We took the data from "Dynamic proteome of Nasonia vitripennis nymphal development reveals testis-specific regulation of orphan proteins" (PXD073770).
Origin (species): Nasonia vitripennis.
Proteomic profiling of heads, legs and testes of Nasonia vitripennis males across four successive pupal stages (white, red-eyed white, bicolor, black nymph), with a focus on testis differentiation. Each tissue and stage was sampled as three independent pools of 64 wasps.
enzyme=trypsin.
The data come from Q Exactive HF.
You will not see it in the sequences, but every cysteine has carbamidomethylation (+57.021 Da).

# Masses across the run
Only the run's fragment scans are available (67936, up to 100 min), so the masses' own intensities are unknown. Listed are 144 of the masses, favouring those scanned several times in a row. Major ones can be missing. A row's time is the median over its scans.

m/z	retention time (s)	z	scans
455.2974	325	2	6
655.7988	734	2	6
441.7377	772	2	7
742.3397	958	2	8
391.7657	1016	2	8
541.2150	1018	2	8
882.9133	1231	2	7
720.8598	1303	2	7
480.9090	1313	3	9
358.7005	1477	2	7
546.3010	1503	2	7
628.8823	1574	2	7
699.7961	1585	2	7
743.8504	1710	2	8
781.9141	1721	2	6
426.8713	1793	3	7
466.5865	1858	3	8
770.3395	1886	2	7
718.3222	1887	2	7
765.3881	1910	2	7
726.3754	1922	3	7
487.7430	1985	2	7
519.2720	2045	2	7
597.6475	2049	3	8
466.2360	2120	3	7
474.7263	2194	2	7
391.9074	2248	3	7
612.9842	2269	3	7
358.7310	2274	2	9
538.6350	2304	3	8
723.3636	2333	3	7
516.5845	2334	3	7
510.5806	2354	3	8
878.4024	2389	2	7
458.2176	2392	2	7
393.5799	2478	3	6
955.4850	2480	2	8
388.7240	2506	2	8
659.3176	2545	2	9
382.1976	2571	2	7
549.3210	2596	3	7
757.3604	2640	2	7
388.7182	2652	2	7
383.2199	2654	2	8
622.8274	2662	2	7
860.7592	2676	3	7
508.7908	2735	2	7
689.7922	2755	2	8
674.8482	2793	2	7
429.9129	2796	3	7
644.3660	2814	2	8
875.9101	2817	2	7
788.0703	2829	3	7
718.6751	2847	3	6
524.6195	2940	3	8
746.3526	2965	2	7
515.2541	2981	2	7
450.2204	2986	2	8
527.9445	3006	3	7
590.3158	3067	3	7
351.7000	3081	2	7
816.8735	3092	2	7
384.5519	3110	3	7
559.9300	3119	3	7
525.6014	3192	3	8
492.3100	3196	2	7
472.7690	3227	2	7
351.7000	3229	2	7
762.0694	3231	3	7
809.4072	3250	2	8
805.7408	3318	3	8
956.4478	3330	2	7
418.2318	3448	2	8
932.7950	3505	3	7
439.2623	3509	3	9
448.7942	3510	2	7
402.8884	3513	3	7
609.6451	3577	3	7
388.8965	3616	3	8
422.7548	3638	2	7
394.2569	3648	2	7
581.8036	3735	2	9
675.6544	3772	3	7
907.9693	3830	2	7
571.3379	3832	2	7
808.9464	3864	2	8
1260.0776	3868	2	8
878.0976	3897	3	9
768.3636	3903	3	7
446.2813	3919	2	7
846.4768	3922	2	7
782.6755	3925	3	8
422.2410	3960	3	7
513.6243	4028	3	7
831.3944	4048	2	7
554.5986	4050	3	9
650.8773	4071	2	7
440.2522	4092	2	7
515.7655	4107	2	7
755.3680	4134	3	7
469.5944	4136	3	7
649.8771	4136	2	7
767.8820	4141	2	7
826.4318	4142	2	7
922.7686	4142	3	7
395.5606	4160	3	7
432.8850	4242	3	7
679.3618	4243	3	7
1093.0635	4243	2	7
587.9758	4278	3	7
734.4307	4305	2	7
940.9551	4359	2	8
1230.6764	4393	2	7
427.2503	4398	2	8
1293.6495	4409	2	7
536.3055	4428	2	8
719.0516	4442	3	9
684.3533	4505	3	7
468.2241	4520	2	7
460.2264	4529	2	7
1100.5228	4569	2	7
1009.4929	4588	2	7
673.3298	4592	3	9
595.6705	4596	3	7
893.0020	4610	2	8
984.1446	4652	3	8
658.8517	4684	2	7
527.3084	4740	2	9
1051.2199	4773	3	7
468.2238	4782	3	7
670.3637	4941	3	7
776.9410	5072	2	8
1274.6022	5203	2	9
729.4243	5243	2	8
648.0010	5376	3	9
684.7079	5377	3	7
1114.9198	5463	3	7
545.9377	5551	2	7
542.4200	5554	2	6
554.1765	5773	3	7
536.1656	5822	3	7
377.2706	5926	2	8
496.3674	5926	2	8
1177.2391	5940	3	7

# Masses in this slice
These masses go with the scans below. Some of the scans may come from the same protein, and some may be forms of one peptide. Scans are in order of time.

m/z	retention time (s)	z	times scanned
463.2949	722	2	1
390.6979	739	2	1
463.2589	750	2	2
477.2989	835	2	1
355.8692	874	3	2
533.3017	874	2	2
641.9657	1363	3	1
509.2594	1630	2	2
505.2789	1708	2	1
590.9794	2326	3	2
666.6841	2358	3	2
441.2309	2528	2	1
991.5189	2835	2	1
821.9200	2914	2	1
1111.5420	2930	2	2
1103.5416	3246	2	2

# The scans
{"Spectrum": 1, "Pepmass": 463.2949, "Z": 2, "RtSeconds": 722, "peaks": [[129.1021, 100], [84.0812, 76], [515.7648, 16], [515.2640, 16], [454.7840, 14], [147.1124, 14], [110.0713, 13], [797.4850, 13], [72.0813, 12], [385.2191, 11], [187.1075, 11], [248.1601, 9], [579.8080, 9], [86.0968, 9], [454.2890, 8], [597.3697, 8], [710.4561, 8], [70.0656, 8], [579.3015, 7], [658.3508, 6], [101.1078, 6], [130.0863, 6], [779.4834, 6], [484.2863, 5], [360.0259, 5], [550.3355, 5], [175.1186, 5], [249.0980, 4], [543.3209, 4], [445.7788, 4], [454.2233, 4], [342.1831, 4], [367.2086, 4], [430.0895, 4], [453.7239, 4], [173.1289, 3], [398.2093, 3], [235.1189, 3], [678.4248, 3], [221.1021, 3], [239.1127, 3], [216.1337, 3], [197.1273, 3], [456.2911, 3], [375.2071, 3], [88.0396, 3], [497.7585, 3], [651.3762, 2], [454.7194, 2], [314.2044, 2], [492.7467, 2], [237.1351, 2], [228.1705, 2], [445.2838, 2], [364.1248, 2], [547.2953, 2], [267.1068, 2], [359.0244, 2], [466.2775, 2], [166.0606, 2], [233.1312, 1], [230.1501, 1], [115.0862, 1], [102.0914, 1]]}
Explained peaks: 72.0813 imm V; 84.0812 imm K-NH3; 86.0968 imm L/I; 101.1078 a1; 110.0713 imm H; 129.1021 y1-H2O; 130.0863 y1-NH3; 147.1124 y1; 216.1337 b2; 230.1501 y2-H2O; 248.1601 y2; 314.2044 SLL internal; 367.2086 y3-H2O; 385.2191 y3; 454.2890 p-H2O 2+; 454.7840 p-NH3 2+; 466.2775 y4-H2O; 484.2863 y4; 597.3697 y5; 678.4248 b6; 710.4561 y6; 797.4850 y7
Candidate peptides:
#1 KSLLVHTK, probability 99%
From: 60S ribosomal protein L3 (A0A7M7HF12)

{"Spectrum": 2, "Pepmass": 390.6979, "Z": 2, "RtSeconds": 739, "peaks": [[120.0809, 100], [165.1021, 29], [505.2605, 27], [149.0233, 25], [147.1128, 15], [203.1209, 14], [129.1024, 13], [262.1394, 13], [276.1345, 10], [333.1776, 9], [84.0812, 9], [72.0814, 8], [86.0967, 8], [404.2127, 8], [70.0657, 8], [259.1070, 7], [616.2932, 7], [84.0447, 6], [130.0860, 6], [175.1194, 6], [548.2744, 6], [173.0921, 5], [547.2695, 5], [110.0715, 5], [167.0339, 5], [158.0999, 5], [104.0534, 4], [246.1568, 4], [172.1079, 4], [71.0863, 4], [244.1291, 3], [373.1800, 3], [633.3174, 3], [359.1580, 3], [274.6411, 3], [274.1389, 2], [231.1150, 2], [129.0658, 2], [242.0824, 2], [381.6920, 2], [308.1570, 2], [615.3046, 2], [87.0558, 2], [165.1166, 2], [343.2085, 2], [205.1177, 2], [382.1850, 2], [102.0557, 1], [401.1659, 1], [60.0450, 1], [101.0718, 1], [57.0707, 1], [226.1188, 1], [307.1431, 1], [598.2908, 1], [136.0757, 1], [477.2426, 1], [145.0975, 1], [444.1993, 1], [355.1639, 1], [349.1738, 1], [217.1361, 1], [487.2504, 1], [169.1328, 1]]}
Explained peaks: 84.0447 imm Q-NH3; 84.0812 imm K-NH3; 101.0718 imm Q; 120.0809 imm F; 129.1024 y1-H2O; 130.0860 y1-NH3; 145.0975 TA-CO internal; 147.1128 y1; 173.0921 TA internal; 244.1291 y2-H2O; 259.1070 b2-NH3; 262.1394 y2; 276.1345 b2; 308.1570 y6-H2O 2+; 333.1776 y3; 359.1580 TAAD internal; 381.6920 p-H2O 2+; 382.1850 p-NH3 2+; 404.2127 y4; 487.2504 y5-H2O; 505.2605 y5; 615.3046 y6-H2O; 616.2932 y6-NH3; 633.3174 y6
Candidate peptides:
#1 FQTAADK, probability 99%
From: 60S ribosomal protein L3 (A0A7M7HF12)

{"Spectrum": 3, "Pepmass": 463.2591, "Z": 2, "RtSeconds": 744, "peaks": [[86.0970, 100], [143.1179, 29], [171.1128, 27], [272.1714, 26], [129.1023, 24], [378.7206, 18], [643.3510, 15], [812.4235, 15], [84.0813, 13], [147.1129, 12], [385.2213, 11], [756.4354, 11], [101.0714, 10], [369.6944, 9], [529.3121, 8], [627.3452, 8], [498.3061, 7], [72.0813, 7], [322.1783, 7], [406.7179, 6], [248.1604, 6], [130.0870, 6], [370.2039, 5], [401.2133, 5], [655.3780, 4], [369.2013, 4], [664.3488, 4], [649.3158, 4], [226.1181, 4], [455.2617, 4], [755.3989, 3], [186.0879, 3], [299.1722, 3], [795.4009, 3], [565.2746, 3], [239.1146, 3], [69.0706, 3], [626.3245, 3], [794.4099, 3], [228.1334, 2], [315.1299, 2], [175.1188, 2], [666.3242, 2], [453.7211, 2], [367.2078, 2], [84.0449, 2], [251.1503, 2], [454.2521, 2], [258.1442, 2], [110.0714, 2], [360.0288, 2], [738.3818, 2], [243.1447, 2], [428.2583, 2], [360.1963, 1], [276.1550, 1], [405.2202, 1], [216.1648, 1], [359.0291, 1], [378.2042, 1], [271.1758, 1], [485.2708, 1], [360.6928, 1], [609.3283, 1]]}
Explained peaks: 84.0449 imm E-H2O; 84.0813 imm K-NH3; 86.0970 imm L/I; 101.0714 imm Q; 110.0714 imm H; 129.1023 y1-H2O; 130.0870 y1-NH3; 143.1179 a2; 147.1129 y1; 171.1128 b2; 186.0879 GQ internal; 239.1146 HT internal; 248.1604 y2; 251.1503 IH internal; 271.1758 a3; 299.1722 b3; 315.1299 GQE internal; 367.2078 y3-H2O; 369.2013 y6-H2O 2+; 369.6944 y6-NH3 2+; 378.2042 y6 2+; 385.2213 y3; 406.7179 y7 2+; 454.2521 p-H2O 2+; 498.3061 y4; 609.3283 y5-H2O; 627.3452 y5; 738.3818 y6-NH3; 755.3989 y6; 794.4099 y7-H2O; 795.4009 y7-NH3; 812.4235 y7
Candidate peptides:
#1 IGQEIHTK, probability 99%
From: 60S ribosomal protein L3 (A0A7M7HF12)
Likely also present: AVLNKEPR, 2+, precursor 463.78. Ions: 175.1188 y1; 272.1714 y2; 401.2133 y3; 529.3121 y4; 643.3510 y5; 655.3780 b6; 756.4354 y6

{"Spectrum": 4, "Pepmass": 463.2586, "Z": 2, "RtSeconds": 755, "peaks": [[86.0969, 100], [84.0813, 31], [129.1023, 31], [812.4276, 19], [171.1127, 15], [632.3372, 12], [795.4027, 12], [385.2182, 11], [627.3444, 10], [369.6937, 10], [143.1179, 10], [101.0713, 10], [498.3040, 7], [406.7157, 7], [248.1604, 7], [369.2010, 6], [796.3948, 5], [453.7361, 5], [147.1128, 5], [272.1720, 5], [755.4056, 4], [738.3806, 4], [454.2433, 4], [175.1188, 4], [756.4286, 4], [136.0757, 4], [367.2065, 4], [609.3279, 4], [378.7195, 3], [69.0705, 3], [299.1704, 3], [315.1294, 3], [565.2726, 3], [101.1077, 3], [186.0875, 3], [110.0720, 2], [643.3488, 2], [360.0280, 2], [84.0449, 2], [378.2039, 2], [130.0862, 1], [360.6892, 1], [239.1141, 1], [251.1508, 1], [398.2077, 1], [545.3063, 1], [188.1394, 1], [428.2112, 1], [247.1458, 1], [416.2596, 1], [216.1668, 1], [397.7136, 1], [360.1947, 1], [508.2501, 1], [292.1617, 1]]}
Same precursor as scan 3 and at about the same time. Recurring here: that scan's y2, y3, y4, y5, y6, y6 2+, y7 and y7 2+.
Explained peaks: 84.0449 imm E-H2O; 84.0813 imm K-NH3; 86.0969 imm L/I; 101.0713 imm Q; 101.1077 imm K; 110.0720 imm H; 129.1023 y1-H2O; 130.0862 y1-NH3; 143.1179 a2; 147.1128 y1; 171.1127 b2; 186.0875 GQ internal; 239.1141 HT internal; 248.1604 y2; 251.1508 IH internal; 299.1704 b3; 315.1294 GQE internal; 367.2065 y3-H2O; 369.2010 y6-H2O 2+; 369.6937 y6-NH3 2+; 378.2039 y6 2+; 385.2182 y3; 397.7136 y7-H2O 2+; 398.2077 y7-NH3 2+; 406.7157 y7 2+; 428.2112 b4; 498.3040 y4; 508.2501 QEIH internal; 609.3279 y5-H2O; 627.3444 y5; 738.3806 y6-NH3; 755.4056 y6; 795.4027 y7-NH3; 812.4276 y7
Candidate peptides:
#1 IGQEIHTK, probability 99%
From: 60S ribosomal protein L3 (A0A7M7HF12)

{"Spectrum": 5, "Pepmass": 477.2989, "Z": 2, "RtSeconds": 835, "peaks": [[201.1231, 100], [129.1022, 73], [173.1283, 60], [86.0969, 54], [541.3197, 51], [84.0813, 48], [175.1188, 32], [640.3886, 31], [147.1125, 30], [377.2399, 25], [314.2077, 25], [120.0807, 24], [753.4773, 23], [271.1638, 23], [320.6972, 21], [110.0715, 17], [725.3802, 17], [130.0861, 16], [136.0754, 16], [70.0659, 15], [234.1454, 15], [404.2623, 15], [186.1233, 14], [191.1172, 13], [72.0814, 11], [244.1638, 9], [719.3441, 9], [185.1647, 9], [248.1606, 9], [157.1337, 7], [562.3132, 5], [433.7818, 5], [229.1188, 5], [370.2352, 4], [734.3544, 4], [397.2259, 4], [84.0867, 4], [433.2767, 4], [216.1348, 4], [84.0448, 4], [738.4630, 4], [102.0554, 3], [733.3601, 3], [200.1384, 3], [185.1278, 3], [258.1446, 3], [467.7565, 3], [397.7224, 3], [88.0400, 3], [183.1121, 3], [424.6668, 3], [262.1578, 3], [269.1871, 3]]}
Explained peaks: 72.0814 imm V; 84.0813 imm K-NH3; 86.0969 imm L/I; 110.0715 imm H; 173.1283 a2; 175.1188 y1; 183.1121 b2-H2O; 201.1231 b2; 262.1578 y4-H2O 2+; 271.1638 y4 2+; 314.2077 b3; 320.6972 y5 2+; 377.2399 y6 2+; 404.2623 y3; 433.7818 y7 2+; 541.3197 y4; 640.3886 y5; 753.4773 y6
Candidate peptides:
#1 SLLVHTKR, probability 99%
From: 60S ribosomal protein L3 (A0A7M7HF12)

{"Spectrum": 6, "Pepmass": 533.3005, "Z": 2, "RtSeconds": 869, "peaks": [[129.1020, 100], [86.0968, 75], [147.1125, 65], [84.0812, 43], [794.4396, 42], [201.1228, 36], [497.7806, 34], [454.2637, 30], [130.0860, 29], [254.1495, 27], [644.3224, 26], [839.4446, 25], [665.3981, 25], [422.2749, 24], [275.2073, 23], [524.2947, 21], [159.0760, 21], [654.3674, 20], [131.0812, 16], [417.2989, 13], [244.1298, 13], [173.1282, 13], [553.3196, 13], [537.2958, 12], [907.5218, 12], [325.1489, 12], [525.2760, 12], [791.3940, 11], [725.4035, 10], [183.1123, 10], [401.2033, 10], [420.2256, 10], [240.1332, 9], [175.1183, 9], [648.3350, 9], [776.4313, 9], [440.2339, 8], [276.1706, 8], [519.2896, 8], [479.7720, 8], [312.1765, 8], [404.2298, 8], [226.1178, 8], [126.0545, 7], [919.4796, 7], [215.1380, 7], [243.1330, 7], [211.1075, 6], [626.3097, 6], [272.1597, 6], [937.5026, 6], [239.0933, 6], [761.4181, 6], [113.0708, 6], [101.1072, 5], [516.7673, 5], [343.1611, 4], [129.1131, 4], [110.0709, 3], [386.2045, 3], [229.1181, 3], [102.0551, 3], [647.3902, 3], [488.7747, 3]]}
Explained peaks: 84.0812 imm K-NH3; 86.0968 imm L/I; 101.1072 imm K; 102.0551 imm E; 129.1020 y1-H2O; 130.0860 y1-NH3; 131.0812 a2; 147.1125 y1; 159.0760 b2; 173.1282 SI-CO internal; 183.1123 SI-H2O internal; 201.1228 SI internal; 215.1380 IE-CO internal; 243.1330 IE internal; 244.1298 KD internal; 254.1495 b3-H2O; 272.1597 b3; 275.2073 y2; 276.1706 FK internal; 401.2033 b4; 422.2749 y3; 454.2637 y7 2+; 488.7747 y8-H2O 2+; 497.7806 y8 2+; 519.2896 y4-H2O; 524.2947 p-H2O 2+; 626.3097 b6-H2O; 644.3224 b6; 647.3902 y5-H2O; 665.3981 y5; 776.4313 y6-H2O; 791.3940 b7; 794.4396 y6; 907.5218 y7; 919.4796 b8
Candidate peptides:
#1 ASIEKDFKK, probability 99%
From: 60S ribosomal protein L3 (A0A7M7HF12)
Likely also present: EVNATLQHR, 2+, precursor 534.28. Ions: 175.1183 y1; 229.1181 b2; 312.1765 y2; 343.1611 b3; 440.2339 y3; 553.3196 y4; 654.3674 y5; 725.4035 y6; 839.4446 y7

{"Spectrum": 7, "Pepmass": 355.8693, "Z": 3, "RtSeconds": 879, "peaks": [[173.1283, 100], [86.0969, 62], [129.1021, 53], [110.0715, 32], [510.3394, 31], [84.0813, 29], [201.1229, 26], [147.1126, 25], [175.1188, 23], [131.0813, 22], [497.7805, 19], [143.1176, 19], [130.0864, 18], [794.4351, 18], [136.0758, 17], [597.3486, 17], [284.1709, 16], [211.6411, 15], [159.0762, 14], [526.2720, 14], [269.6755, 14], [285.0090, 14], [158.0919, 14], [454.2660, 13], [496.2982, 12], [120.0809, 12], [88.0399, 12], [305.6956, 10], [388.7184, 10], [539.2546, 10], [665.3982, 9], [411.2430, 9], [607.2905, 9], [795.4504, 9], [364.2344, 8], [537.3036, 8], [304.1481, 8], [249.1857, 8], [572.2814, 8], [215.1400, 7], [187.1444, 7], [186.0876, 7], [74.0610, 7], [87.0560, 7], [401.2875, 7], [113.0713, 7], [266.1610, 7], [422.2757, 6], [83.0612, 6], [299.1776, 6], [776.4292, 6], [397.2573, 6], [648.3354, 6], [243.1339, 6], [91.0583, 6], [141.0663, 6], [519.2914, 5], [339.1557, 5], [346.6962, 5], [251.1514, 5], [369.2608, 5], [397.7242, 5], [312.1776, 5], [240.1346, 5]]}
Same neutral mass as scan 6, in a different charge state and at about the same time. The peaks in common include scan 6's b2, y1, y3, y5, y6, y7 2+ and y8 2+.
Explained peaks: 74.0610 y1 2+; 84.0813 imm K-NH3; 86.0969 imm L/I; 88.0399 imm D; 120.0809 imm F; 129.1021 y1-H2O; 130.0864 y1-NH3; 131.0813 a2; 141.0663 b2-H2O; 147.1126 y1; 159.0762 b2; 211.6411 y3 2+; 388.7184 y6-H2O 2+; 397.7242 y6 2+; 422.2757 y3; 454.2660 y7 2+; 497.7805 y8 2+; 519.2914 y4-H2O; 537.3036 y4; 665.3982 y5; 776.4292 y6-H2O; 794.4351 y6
Candidate peptides:
#1 ASIEKDFKK, probability 99%
From: 60S ribosomal protein L3 (A0A7M7HF12)

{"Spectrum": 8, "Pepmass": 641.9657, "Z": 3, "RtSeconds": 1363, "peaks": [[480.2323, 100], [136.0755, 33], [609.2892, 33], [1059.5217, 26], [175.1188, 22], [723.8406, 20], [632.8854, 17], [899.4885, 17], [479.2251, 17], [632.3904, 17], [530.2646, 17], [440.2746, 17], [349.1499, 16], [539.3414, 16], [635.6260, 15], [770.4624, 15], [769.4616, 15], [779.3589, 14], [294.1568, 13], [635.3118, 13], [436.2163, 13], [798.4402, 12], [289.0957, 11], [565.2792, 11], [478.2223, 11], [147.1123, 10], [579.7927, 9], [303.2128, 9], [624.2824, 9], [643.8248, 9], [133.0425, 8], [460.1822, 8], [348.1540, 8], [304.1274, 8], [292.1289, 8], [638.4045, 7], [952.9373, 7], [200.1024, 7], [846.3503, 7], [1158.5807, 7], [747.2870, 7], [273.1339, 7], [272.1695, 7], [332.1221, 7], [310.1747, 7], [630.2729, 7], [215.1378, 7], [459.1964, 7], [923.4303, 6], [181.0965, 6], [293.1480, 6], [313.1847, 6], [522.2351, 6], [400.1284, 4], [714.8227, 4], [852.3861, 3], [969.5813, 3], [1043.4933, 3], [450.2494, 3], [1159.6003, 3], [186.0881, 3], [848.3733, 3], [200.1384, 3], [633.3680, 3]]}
Explained peaks: none made
Candidate peptides: none found

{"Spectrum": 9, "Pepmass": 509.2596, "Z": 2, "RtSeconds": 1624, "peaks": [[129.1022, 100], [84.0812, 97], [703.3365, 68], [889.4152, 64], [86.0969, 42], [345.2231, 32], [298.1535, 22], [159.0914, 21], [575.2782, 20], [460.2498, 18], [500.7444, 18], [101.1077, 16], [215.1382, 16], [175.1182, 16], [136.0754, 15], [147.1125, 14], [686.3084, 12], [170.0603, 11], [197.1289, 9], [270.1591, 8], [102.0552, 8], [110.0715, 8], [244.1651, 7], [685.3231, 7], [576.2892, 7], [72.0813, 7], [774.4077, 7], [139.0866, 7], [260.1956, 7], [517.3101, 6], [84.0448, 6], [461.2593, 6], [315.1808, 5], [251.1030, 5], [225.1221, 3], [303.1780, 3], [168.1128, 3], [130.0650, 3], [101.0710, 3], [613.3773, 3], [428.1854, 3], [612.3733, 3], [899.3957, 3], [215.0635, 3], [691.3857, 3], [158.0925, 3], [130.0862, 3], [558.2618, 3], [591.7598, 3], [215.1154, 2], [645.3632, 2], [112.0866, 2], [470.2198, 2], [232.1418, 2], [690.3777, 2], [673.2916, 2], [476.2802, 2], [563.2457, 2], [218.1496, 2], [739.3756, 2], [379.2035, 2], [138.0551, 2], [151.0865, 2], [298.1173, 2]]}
Explained peaks: 84.0448 imm Q-NH3; 84.0812 imm K-NH3; 86.0969 imm L/I; 101.0710 imm Q; 101.1077 a1; 112.0866 imm R-NH3; 158.0925 y1-NH3; 159.0914 imm W; 175.1182 y1; 215.1154 y2-NH3; 232.1418 y2; 298.1535 b2-NH3; 315.1808 b2; 345.2231 y3; 460.2498 y4; 500.7444 p-NH3 2+; 558.2618 b4; 575.2782 y5; 673.2916 b5; 685.3231 y6-H2O; 686.3084 y6-NH3; 703.3365 y6; 889.4152 y7
Candidate peptides:
#1 KWQDDLGR, probability 99%
From: 60S ribosomal protein L3 (A0A7M7HF12)

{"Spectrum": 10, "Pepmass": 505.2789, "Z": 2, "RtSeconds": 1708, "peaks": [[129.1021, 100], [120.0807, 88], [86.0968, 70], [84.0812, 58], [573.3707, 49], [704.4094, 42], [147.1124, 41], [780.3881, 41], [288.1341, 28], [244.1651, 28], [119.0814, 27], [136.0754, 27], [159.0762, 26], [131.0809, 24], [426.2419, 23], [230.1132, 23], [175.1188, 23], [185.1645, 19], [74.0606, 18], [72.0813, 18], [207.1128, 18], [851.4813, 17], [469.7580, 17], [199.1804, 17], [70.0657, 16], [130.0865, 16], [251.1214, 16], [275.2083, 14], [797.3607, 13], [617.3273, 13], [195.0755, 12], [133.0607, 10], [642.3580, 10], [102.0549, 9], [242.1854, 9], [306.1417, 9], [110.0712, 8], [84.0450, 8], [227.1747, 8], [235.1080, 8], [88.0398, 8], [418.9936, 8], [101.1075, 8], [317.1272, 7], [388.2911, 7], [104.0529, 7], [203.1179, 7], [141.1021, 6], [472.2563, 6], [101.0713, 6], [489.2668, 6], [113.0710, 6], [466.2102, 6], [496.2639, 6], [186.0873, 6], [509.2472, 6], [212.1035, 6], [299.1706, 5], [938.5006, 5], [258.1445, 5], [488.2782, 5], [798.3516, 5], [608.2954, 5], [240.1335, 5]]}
Explained peaks: 84.0450 imm Q-NH3; 84.0812 imm K-NH3; 86.0968 imm L/I; 101.0713 imm Q; 101.1075 imm K; 104.0529 imm M; 120.0807 imm F; 129.1021 y1-H2O; 130.0865 y1-NH3; 131.0809 a2; 147.1124 y1; 159.0762 b2; 186.0873 GQ internal; 207.1128 SF-CO internal; 235.1080 SF internal; 242.1854 LK internal; 275.2083 y2; 288.1341 b3-H2O; 299.1706 GQL internal; 306.1417 b3; 317.1272 MGQ internal; 388.2911 y3; 426.2419 y7 2+; 469.7580 y8 2+; 573.3707 y5; 704.4094 y6; 851.4813 y7; 938.5006 y8
Candidate peptides:
#1 ASFMGQLKK, probability 99%
From: 60S ribosomal protein L3 (A0A7M7HF12)

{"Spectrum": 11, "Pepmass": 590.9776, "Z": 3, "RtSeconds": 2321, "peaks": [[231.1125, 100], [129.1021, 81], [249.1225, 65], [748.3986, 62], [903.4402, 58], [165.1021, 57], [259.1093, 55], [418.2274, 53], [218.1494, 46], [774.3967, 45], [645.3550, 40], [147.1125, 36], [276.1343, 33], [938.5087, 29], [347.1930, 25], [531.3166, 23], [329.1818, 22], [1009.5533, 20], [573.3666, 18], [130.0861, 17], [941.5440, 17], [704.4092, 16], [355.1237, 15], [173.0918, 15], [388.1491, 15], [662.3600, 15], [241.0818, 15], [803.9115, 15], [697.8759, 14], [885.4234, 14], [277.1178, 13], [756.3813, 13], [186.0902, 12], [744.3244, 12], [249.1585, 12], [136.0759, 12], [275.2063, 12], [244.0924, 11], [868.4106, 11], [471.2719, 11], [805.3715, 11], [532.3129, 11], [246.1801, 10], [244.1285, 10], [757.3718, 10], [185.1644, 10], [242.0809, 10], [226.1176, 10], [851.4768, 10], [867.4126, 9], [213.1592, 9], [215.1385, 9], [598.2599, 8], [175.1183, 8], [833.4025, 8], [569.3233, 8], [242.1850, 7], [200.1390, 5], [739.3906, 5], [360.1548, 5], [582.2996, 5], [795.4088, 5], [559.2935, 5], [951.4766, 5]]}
Against scan 10, the neutral mass is about 761.37 Da heavier. The peaks in common include scan 10's y1, y2, y5, y6, y7 and y8.
Explained peaks: 129.1021 y1-H2O; 130.0861 y1-NH3; 147.1125 y1; 226.1176 TAA-H2O internal; 244.1285 TAA internal; 259.1093 b2-NH3; 275.2063 y2; 276.1343 b2; 360.1548 b3-NH3; 569.3233 y10 2+; 573.3666 y5; 662.3600 y12 2+; 697.8759 y13 2+; 704.4092 y6; 739.3906 y14-H2O 2+; 748.3986 y14 2+; 803.9115 b15-H2O 2+; 833.4025 b8; 851.4768 y7; 938.5087 y8; 1009.5533 y9
Candidate peptides:
#1 FQTAADKASFMGQLKK, probability 99%
From: 60S ribosomal protein L3 (A0A7M7HF12)

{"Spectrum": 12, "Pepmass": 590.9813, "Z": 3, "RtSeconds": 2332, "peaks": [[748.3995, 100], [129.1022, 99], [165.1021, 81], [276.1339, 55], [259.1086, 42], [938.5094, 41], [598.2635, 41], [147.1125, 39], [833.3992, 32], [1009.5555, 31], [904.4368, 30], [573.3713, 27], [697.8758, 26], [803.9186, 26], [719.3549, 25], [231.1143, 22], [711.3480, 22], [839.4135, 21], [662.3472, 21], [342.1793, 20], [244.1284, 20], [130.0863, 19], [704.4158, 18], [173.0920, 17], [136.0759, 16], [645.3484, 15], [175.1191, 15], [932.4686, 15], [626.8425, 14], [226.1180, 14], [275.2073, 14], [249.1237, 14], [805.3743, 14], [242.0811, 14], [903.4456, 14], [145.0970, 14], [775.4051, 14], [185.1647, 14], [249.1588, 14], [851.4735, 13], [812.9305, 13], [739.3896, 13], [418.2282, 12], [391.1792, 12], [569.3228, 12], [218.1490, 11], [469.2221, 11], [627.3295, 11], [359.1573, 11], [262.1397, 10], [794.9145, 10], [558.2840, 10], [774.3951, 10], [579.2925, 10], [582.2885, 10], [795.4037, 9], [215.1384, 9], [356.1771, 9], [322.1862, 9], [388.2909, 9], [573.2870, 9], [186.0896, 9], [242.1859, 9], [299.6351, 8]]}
Same precursor as scan 11 and at about the same time. The peaks in common include scan 11's y5, y6, y7, y8, y9, y10 2+, y13 2+ and y14 2+.
Explained peaks: 129.1022 y1-H2O; 130.0863 y1-NH3; 145.0970 TA-CO internal; 147.1125 y1; 173.0920 TA internal; 242.1859 LK internal; 244.1284 DK internal; 259.1086 b2-NH3; 275.2073 y2; 276.1339 b2; 359.1573 TAAD internal; 388.2909 y3; 569.3228 y10 2+; 573.3713 y5; 626.8425 y11 2+; 697.8758 y13 2+; 704.4158 y6; 739.3896 y14-H2O 2+; 748.3995 y14 2+; 851.4735 y7; 938.5094 y8; 1009.5555 y9
Candidate peptides:
#1 FQTAADKASFMGQLKK, probability 99%
From: 60S ribosomal protein L3 (A0A7M7HF12)

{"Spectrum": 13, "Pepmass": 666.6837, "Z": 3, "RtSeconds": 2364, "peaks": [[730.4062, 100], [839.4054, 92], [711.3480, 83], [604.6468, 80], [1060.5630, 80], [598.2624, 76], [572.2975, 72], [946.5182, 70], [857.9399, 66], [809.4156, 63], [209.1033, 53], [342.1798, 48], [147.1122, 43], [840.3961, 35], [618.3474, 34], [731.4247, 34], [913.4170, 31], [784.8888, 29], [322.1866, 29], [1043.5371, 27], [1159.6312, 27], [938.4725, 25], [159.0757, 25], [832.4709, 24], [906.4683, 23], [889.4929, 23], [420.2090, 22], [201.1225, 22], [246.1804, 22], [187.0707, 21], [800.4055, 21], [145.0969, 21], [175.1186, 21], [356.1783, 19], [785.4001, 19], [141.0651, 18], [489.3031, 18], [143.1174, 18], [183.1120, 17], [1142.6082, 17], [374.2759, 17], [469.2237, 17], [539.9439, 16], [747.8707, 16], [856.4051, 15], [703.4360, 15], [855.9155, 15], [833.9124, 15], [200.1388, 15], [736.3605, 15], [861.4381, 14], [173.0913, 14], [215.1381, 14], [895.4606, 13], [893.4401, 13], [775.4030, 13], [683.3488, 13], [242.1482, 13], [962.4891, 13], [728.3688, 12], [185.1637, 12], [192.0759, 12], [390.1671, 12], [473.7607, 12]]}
Explained peaks: 141.0651 GT-H2O internal; 147.1122 y1; 159.0757 GT internal; 209.1033 b2; 215.1381 TI internal; 242.1482 IQ internal; 246.1804 y2; 322.1866 b3; 356.1783 b6 2+; 374.2759 y3; 390.1671 IM(ox)E internal; 420.2090 b7 2+; 469.2237 b4; 473.7607 y9 2+; 489.3031 y4; 598.2624 b5; 618.3474 y5; 683.3488 a6; 711.3480 b6; 731.4247 y6; 775.4030 b7-CH4SO; 832.4709 y7; 839.4054 b7; 889.4929 y8; 895.4606 y16 2+; 938.4725 b8; 946.5182 y9; 1043.5371 y10-NH3; 1060.5630 y10; 1142.6082 y11-NH3; 1159.6312 y11
Candidate peptides:
#1 AHIM(ox)EIQVNGGTIEDKVK, probability 99%
From: 60S ribosomal protein L3 (A0A7M7HF12)

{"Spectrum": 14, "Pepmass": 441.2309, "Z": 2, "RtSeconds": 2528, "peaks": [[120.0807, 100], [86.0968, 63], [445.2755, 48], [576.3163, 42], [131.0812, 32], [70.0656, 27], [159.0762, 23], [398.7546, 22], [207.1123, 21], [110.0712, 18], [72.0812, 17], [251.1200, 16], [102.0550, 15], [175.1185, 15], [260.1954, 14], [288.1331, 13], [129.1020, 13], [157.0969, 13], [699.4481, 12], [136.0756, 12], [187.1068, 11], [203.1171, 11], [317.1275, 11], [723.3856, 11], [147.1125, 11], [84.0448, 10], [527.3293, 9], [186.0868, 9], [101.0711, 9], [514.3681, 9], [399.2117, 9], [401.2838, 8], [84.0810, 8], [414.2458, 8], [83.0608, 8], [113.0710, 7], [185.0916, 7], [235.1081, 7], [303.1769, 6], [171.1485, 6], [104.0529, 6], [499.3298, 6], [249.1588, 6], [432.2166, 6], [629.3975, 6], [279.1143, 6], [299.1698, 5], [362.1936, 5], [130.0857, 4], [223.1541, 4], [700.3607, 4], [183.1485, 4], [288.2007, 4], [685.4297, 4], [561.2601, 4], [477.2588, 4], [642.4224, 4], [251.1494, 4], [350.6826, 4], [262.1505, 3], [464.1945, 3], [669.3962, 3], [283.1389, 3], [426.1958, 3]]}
Compared with scan 10, this peptide measures about 128.10 Da lighter. Recurring here: scan 10's b2 and y1. Moved by the same mass, divided by the ion's charge: that scan's y3 to 260.1954 (y2 here), y5 to 445.2755 (y4 here), y6 to 576.3163 (y5 here), y7 to 723.3856 (y6 here), y7 2+ to 362.1936 (y6 2+ here).
Explained peaks: 84.0448 imm Q-NH3; 84.0810 imm K-NH3; 86.0968 imm L/I; 101.0711 imm Q; 104.0529 imm M; 120.0807 imm F; 129.1020 y1-H2O; 130.0857 y1-NH3; 131.0812 a2; 147.1125 y1; 159.0762 b2; 186.0868 GQ internal; 207.1123 SF-CO internal; 235.1081 SF internal; 251.1200 FM-CO internal; 260.1954 y2; 279.1143 FM internal; 288.1331 b3-H2O; 299.1698 GQL internal; 317.1275 MGQ internal; 362.1936 y6 2+; 445.2755 y4; 464.1945 FMGQ internal; 576.3163 y5; 723.3856 y6
Candidate peptides:
#1 ASFMGQLK, probability 99%
From: 60S ribosomal protein L3 (A0A7M7HF12)

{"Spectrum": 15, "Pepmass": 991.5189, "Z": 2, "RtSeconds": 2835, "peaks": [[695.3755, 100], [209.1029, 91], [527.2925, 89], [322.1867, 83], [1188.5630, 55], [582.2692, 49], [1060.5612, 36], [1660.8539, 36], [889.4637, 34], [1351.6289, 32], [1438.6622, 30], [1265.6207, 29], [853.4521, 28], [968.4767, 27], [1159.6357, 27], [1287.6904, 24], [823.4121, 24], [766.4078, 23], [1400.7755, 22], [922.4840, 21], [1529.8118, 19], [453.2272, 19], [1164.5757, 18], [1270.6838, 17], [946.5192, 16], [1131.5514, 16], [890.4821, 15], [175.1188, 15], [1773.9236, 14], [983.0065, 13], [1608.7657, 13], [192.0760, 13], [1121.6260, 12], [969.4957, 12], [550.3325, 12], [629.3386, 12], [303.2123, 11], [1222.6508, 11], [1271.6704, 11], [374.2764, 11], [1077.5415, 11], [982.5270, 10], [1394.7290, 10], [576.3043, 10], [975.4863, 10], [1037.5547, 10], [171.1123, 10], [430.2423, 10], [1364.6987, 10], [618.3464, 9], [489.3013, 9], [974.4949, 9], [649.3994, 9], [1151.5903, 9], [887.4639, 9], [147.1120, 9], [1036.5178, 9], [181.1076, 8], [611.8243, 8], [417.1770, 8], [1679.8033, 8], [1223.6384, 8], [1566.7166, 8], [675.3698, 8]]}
Against scan 13, the neutral mass is about 16.01 Da lighter. Recurring here: that scan's b3, y1, y3, y4, y5, y9, y10 and y11. Moved by the same mass, divided by the ion's charge: that scan's b4 to 453.2272, b5 to 582.2692, b7 to 823.4121, b8 to 922.4840, y16 2+ to 887.4639.
Explained peaks: 147.1120 y1; 181.1076 a2; 209.1029 b2; 322.1867 b3; 374.2764 y3; 453.2272 b4; 489.3013 y4; 582.2692 b5; 618.3464 y5; 823.4121 b7; 887.4639 y16 2+; 922.4840 b8; 946.5192 y9; 982.5270 p-H2O 2+; 983.0065 p-NH3 2+; 1036.5178 b9; 1060.5612 y10; 1159.6357 y11; 1287.6904 y12; 1364.6987 b13; 1400.7755 y13; 1529.8118 y14; 1608.7657 b15; 1660.8539 y15; 1773.9236 y16
Candidate peptides:
#1 AHIMEIQVNGGTIEDKVK, probability 99%
From: 60S ribosomal protein L3 (A0A7M7HF12)
Likely also present: VAMDQSYGYDSAPAPPASR, 2+, precursor 991.95. Ions: 171.1123 b2; 175.1188 y1; 417.1770 b4; 430.2423 y4; 527.2925 y5; 853.4521 y9; 968.4767 y10; 1188.5630 y12; 1351.6289 y13; 1438.6622 y14; 1566.7166 y15

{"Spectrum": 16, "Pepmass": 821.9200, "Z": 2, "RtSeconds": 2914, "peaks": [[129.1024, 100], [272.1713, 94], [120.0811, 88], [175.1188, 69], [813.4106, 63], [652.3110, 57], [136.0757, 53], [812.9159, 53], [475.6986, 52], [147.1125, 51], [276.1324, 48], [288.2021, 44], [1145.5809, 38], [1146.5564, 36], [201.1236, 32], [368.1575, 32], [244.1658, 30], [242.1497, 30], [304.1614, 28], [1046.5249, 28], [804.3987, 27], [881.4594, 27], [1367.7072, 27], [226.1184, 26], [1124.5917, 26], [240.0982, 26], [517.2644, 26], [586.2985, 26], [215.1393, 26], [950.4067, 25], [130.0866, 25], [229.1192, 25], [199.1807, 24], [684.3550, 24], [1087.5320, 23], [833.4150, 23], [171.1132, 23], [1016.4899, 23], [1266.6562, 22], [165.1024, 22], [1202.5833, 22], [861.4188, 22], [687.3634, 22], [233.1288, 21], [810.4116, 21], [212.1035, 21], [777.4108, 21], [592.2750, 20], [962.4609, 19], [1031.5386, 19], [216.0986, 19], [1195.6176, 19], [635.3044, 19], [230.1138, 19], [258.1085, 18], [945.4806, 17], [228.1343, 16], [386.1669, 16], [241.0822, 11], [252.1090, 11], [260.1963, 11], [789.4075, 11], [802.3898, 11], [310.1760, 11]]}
Against scan 11, this peptide measures about 128.09 Da lighter. The peaks in common include that scan's b2, b8 and y1. Shifted by that mass, divided by the ion's charge: that scan's y8 to 810.4116 (y7 here), y9 to 881.4594 (y8 here), y14 2+ to 684.3550 (y13 2+ here).
Explained peaks: 120.0811 imm F; 129.1024 y1-H2O; 130.0866 y1-NH3; 147.1125 y1; 258.1085 AAD internal; 260.1963 y2; 276.1324 b2; 684.3550 y13 2+; 810.4116 y7; 812.9159 p-H2O 2+; 813.4106 p-NH3 2+; 833.4150 b8; 881.4594 y8; 1124.5917 y10; 1195.6176 y11; 1266.6562 y12; 1367.7072 y13
Candidate peptides:
#1 FQTAADKASFMGQLK, probability 99%
From: 60S ribosomal protein L3 (A0A7M7HF12)

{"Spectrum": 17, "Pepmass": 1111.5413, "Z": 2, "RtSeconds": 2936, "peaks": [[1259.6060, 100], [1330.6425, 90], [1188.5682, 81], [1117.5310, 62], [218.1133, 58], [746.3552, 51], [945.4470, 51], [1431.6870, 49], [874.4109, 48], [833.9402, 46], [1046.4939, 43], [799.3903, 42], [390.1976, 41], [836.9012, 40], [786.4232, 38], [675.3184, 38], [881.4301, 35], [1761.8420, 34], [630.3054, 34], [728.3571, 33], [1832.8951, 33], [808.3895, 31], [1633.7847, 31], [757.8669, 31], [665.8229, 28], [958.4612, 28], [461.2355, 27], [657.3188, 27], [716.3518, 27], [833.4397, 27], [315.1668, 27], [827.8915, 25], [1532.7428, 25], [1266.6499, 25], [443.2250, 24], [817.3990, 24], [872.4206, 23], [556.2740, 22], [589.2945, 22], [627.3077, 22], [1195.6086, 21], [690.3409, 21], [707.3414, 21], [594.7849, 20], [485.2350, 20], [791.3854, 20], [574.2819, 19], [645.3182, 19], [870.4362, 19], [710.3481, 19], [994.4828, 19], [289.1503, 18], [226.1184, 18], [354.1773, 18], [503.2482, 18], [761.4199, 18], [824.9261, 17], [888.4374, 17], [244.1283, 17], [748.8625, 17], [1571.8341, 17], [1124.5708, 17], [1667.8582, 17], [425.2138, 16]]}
Explained peaks: 218.1133 y2; 226.1184 ATA-H2O internal; 244.1283 ATA internal; 289.1503 y3; 315.1668 ATAA internal; 390.1976 y4; 443.2250 y5-H2O; 461.2355 y5; 589.2945 y7; 594.7849 b11 2+; 630.3054 b12 2+; 657.3188 b13-NH3 2+; 665.8229 b13 2+; 675.3184 b5; 690.3409 y8; 707.3414 b14-H2O 2+; 716.3518 b14 2+; 746.3552 b6; 757.8669 b15-H2O 2+; 791.3854 y9; 808.3895 b16-H2O 2+; 817.3990 b16 2+; 836.9012 b17-H2O 2+; 872.4206 b18-H2O 2+; 874.4109 b7; 881.4301 b18 2+; 945.4470 b8; 958.4612 b20-H2O 2+; 994.4828 b21-NH3 2+; 1046.4939 b9; 1117.5310 b10; 1124.5708 b11-CH4SO; 1188.5682 b11; 1195.6086 b12-CH4SO; 1259.6060 b12; 1266.6499 b13-CH4SO; 1330.6425 b13; 1431.6870 b14; 1532.7428 b15; 1633.7847 b16; 1761.8420 b18; 1832.8951 b19
Candidate peptides:
#1 M(ox)REELAQATAAAATTTGAATAAQ, probability 98%
From: 60S ribosomal protein L3 (A0A7M7HF12)

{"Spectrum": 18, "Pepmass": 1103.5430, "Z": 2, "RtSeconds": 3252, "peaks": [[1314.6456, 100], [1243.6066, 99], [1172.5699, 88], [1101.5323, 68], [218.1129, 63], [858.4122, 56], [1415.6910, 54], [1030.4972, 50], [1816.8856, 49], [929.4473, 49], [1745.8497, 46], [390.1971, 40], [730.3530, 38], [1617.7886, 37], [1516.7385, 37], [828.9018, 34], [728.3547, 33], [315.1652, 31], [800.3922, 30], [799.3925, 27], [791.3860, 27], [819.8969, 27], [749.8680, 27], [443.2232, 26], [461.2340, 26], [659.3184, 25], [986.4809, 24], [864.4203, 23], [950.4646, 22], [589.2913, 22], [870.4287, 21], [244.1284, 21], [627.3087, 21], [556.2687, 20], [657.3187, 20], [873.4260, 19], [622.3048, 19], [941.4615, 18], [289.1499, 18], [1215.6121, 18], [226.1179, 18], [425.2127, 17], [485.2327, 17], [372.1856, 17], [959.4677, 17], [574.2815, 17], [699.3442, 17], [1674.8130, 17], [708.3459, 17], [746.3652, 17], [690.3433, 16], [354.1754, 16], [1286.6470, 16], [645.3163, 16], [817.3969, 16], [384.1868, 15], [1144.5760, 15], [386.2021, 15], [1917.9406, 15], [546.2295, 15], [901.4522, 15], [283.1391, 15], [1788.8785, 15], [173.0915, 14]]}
Against scan 17, the neutral mass is about 16.00 Da lighter. Recurring here: scan 17's y2, y3, y4, y5, y7, y8 and y9. Shifted by that mass: scan 17's b5 to 659.3184, b6 to 730.3530, b7 to 858.4122, b8 to 929.4473, b9 to 1030.4972.
Explained peaks: 173.0915 AT internal; 218.1129 y2; 226.1179 ATA-H2O internal; 244.1284 ATA internal; 289.1499 y3; 315.1652 ATAA internal; 372.1856 y4-H2O; 390.1971 y4; 443.2232 y5-H2O; 461.2340 y5; 546.2295 b4; 589.2913 y7; 622.3048 b12 2+; 659.3184 b5; 690.3433 y8; 699.3442 b14-H2O 2+; 708.3459 b14 2+; 730.3530 b6; 749.8680 b15-H2O 2+; 791.3860 y9; 800.3922 b16-H2O 2+; 828.9018 b17-H2O 2+; 858.4122 b7; 864.4203 b18-H2O 2+; 873.4260 b18 2+; 901.4522 a8; 929.4473 b8; 950.4646 b20-H2O 2+; 959.4677 b20 2+; 986.4809 b21-NH3 2+; 1030.4972 b9; 1101.5323 b10; 1144.5760 a11; 1172.5699 b11; 1215.6121 a12; 1243.6066 b12; 1286.6470 a13; 1314.6456 b13; 1415.6910 b14; 1516.7385 b15; 1617.7886 b16; 1674.8130 b17; 1745.8497 b18; 1788.8785 a19; 1816.8856 b19; 1917.9406 b20
Candidate peptides:
#1 MREELAQATAAAATTTGAATAAQ, probability 95%
From: 60S ribosomal protein L3 (A0A7M7HF12)

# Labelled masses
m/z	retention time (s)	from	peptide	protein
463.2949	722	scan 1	KSLLVHTK	60S ribosomal protein L3 (A0A7M7HF12)
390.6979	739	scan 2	FQTAADK	60S ribosomal protein L3 (A0A7M7HF12)
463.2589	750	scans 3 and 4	IGQEIHTK	60S ribosomal protein L3 (A0A7M7HF12)
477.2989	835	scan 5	SLLVHTKR	60S ribosomal protein L3 (A0A7M7HF12)
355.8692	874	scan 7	ASIEKDFKK	60S ribosomal protein L3 (A0A7M7HF12)
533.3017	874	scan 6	ASIEKDFKK	60S ribosomal protein L3 (A0A7M7HF12)
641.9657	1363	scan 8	not assigned	-
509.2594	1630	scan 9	KWQDDLGR	60S ribosomal protein L3 (A0A7M7HF12)
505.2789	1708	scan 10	ASFMGQLKK	60S ribosomal protein L3 (A0A7M7HF12)
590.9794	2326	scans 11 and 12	FQTAADKASFMGQLKK	60S ribosomal protein L3 (A0A7M7HF12)
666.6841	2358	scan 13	AHIM(ox)EIQVNGGTIEDKVK	60S ribosomal protein L3 (A0A7M7HF12)
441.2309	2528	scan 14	ASFMGQLK	60S ribosomal protein L3 (A0A7M7HF12)
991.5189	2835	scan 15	AHIMEIQVNGGTIEDKVK	60S ribosomal protein L3 (A0A7M7HF12)
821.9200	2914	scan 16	FQTAADKASFMGQLK	60S ribosomal protein L3 (A0A7M7HF12)
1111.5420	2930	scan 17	M(ox)REELAQATAAAATTTGAATAAQ	60S ribosomal protein L3 (A0A7M7HF12)
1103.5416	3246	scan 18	MREELAQATAAAATTTGAATAAQ	60S ribosomal protein L3 (A0A7M7HF12)

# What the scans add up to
- Scans 1, 2, 3, 4, 5, 6, 7, 9, 10, 11, 12, 13, 14, 15, 16, 17 and 18: 12 peptides of 60S ribosomal protein L3 (A0A7M7HF12). These scans cover residues 123-139, 165-182, 274-281, 336-344, 366-381 and 384-406 of its 406 residues.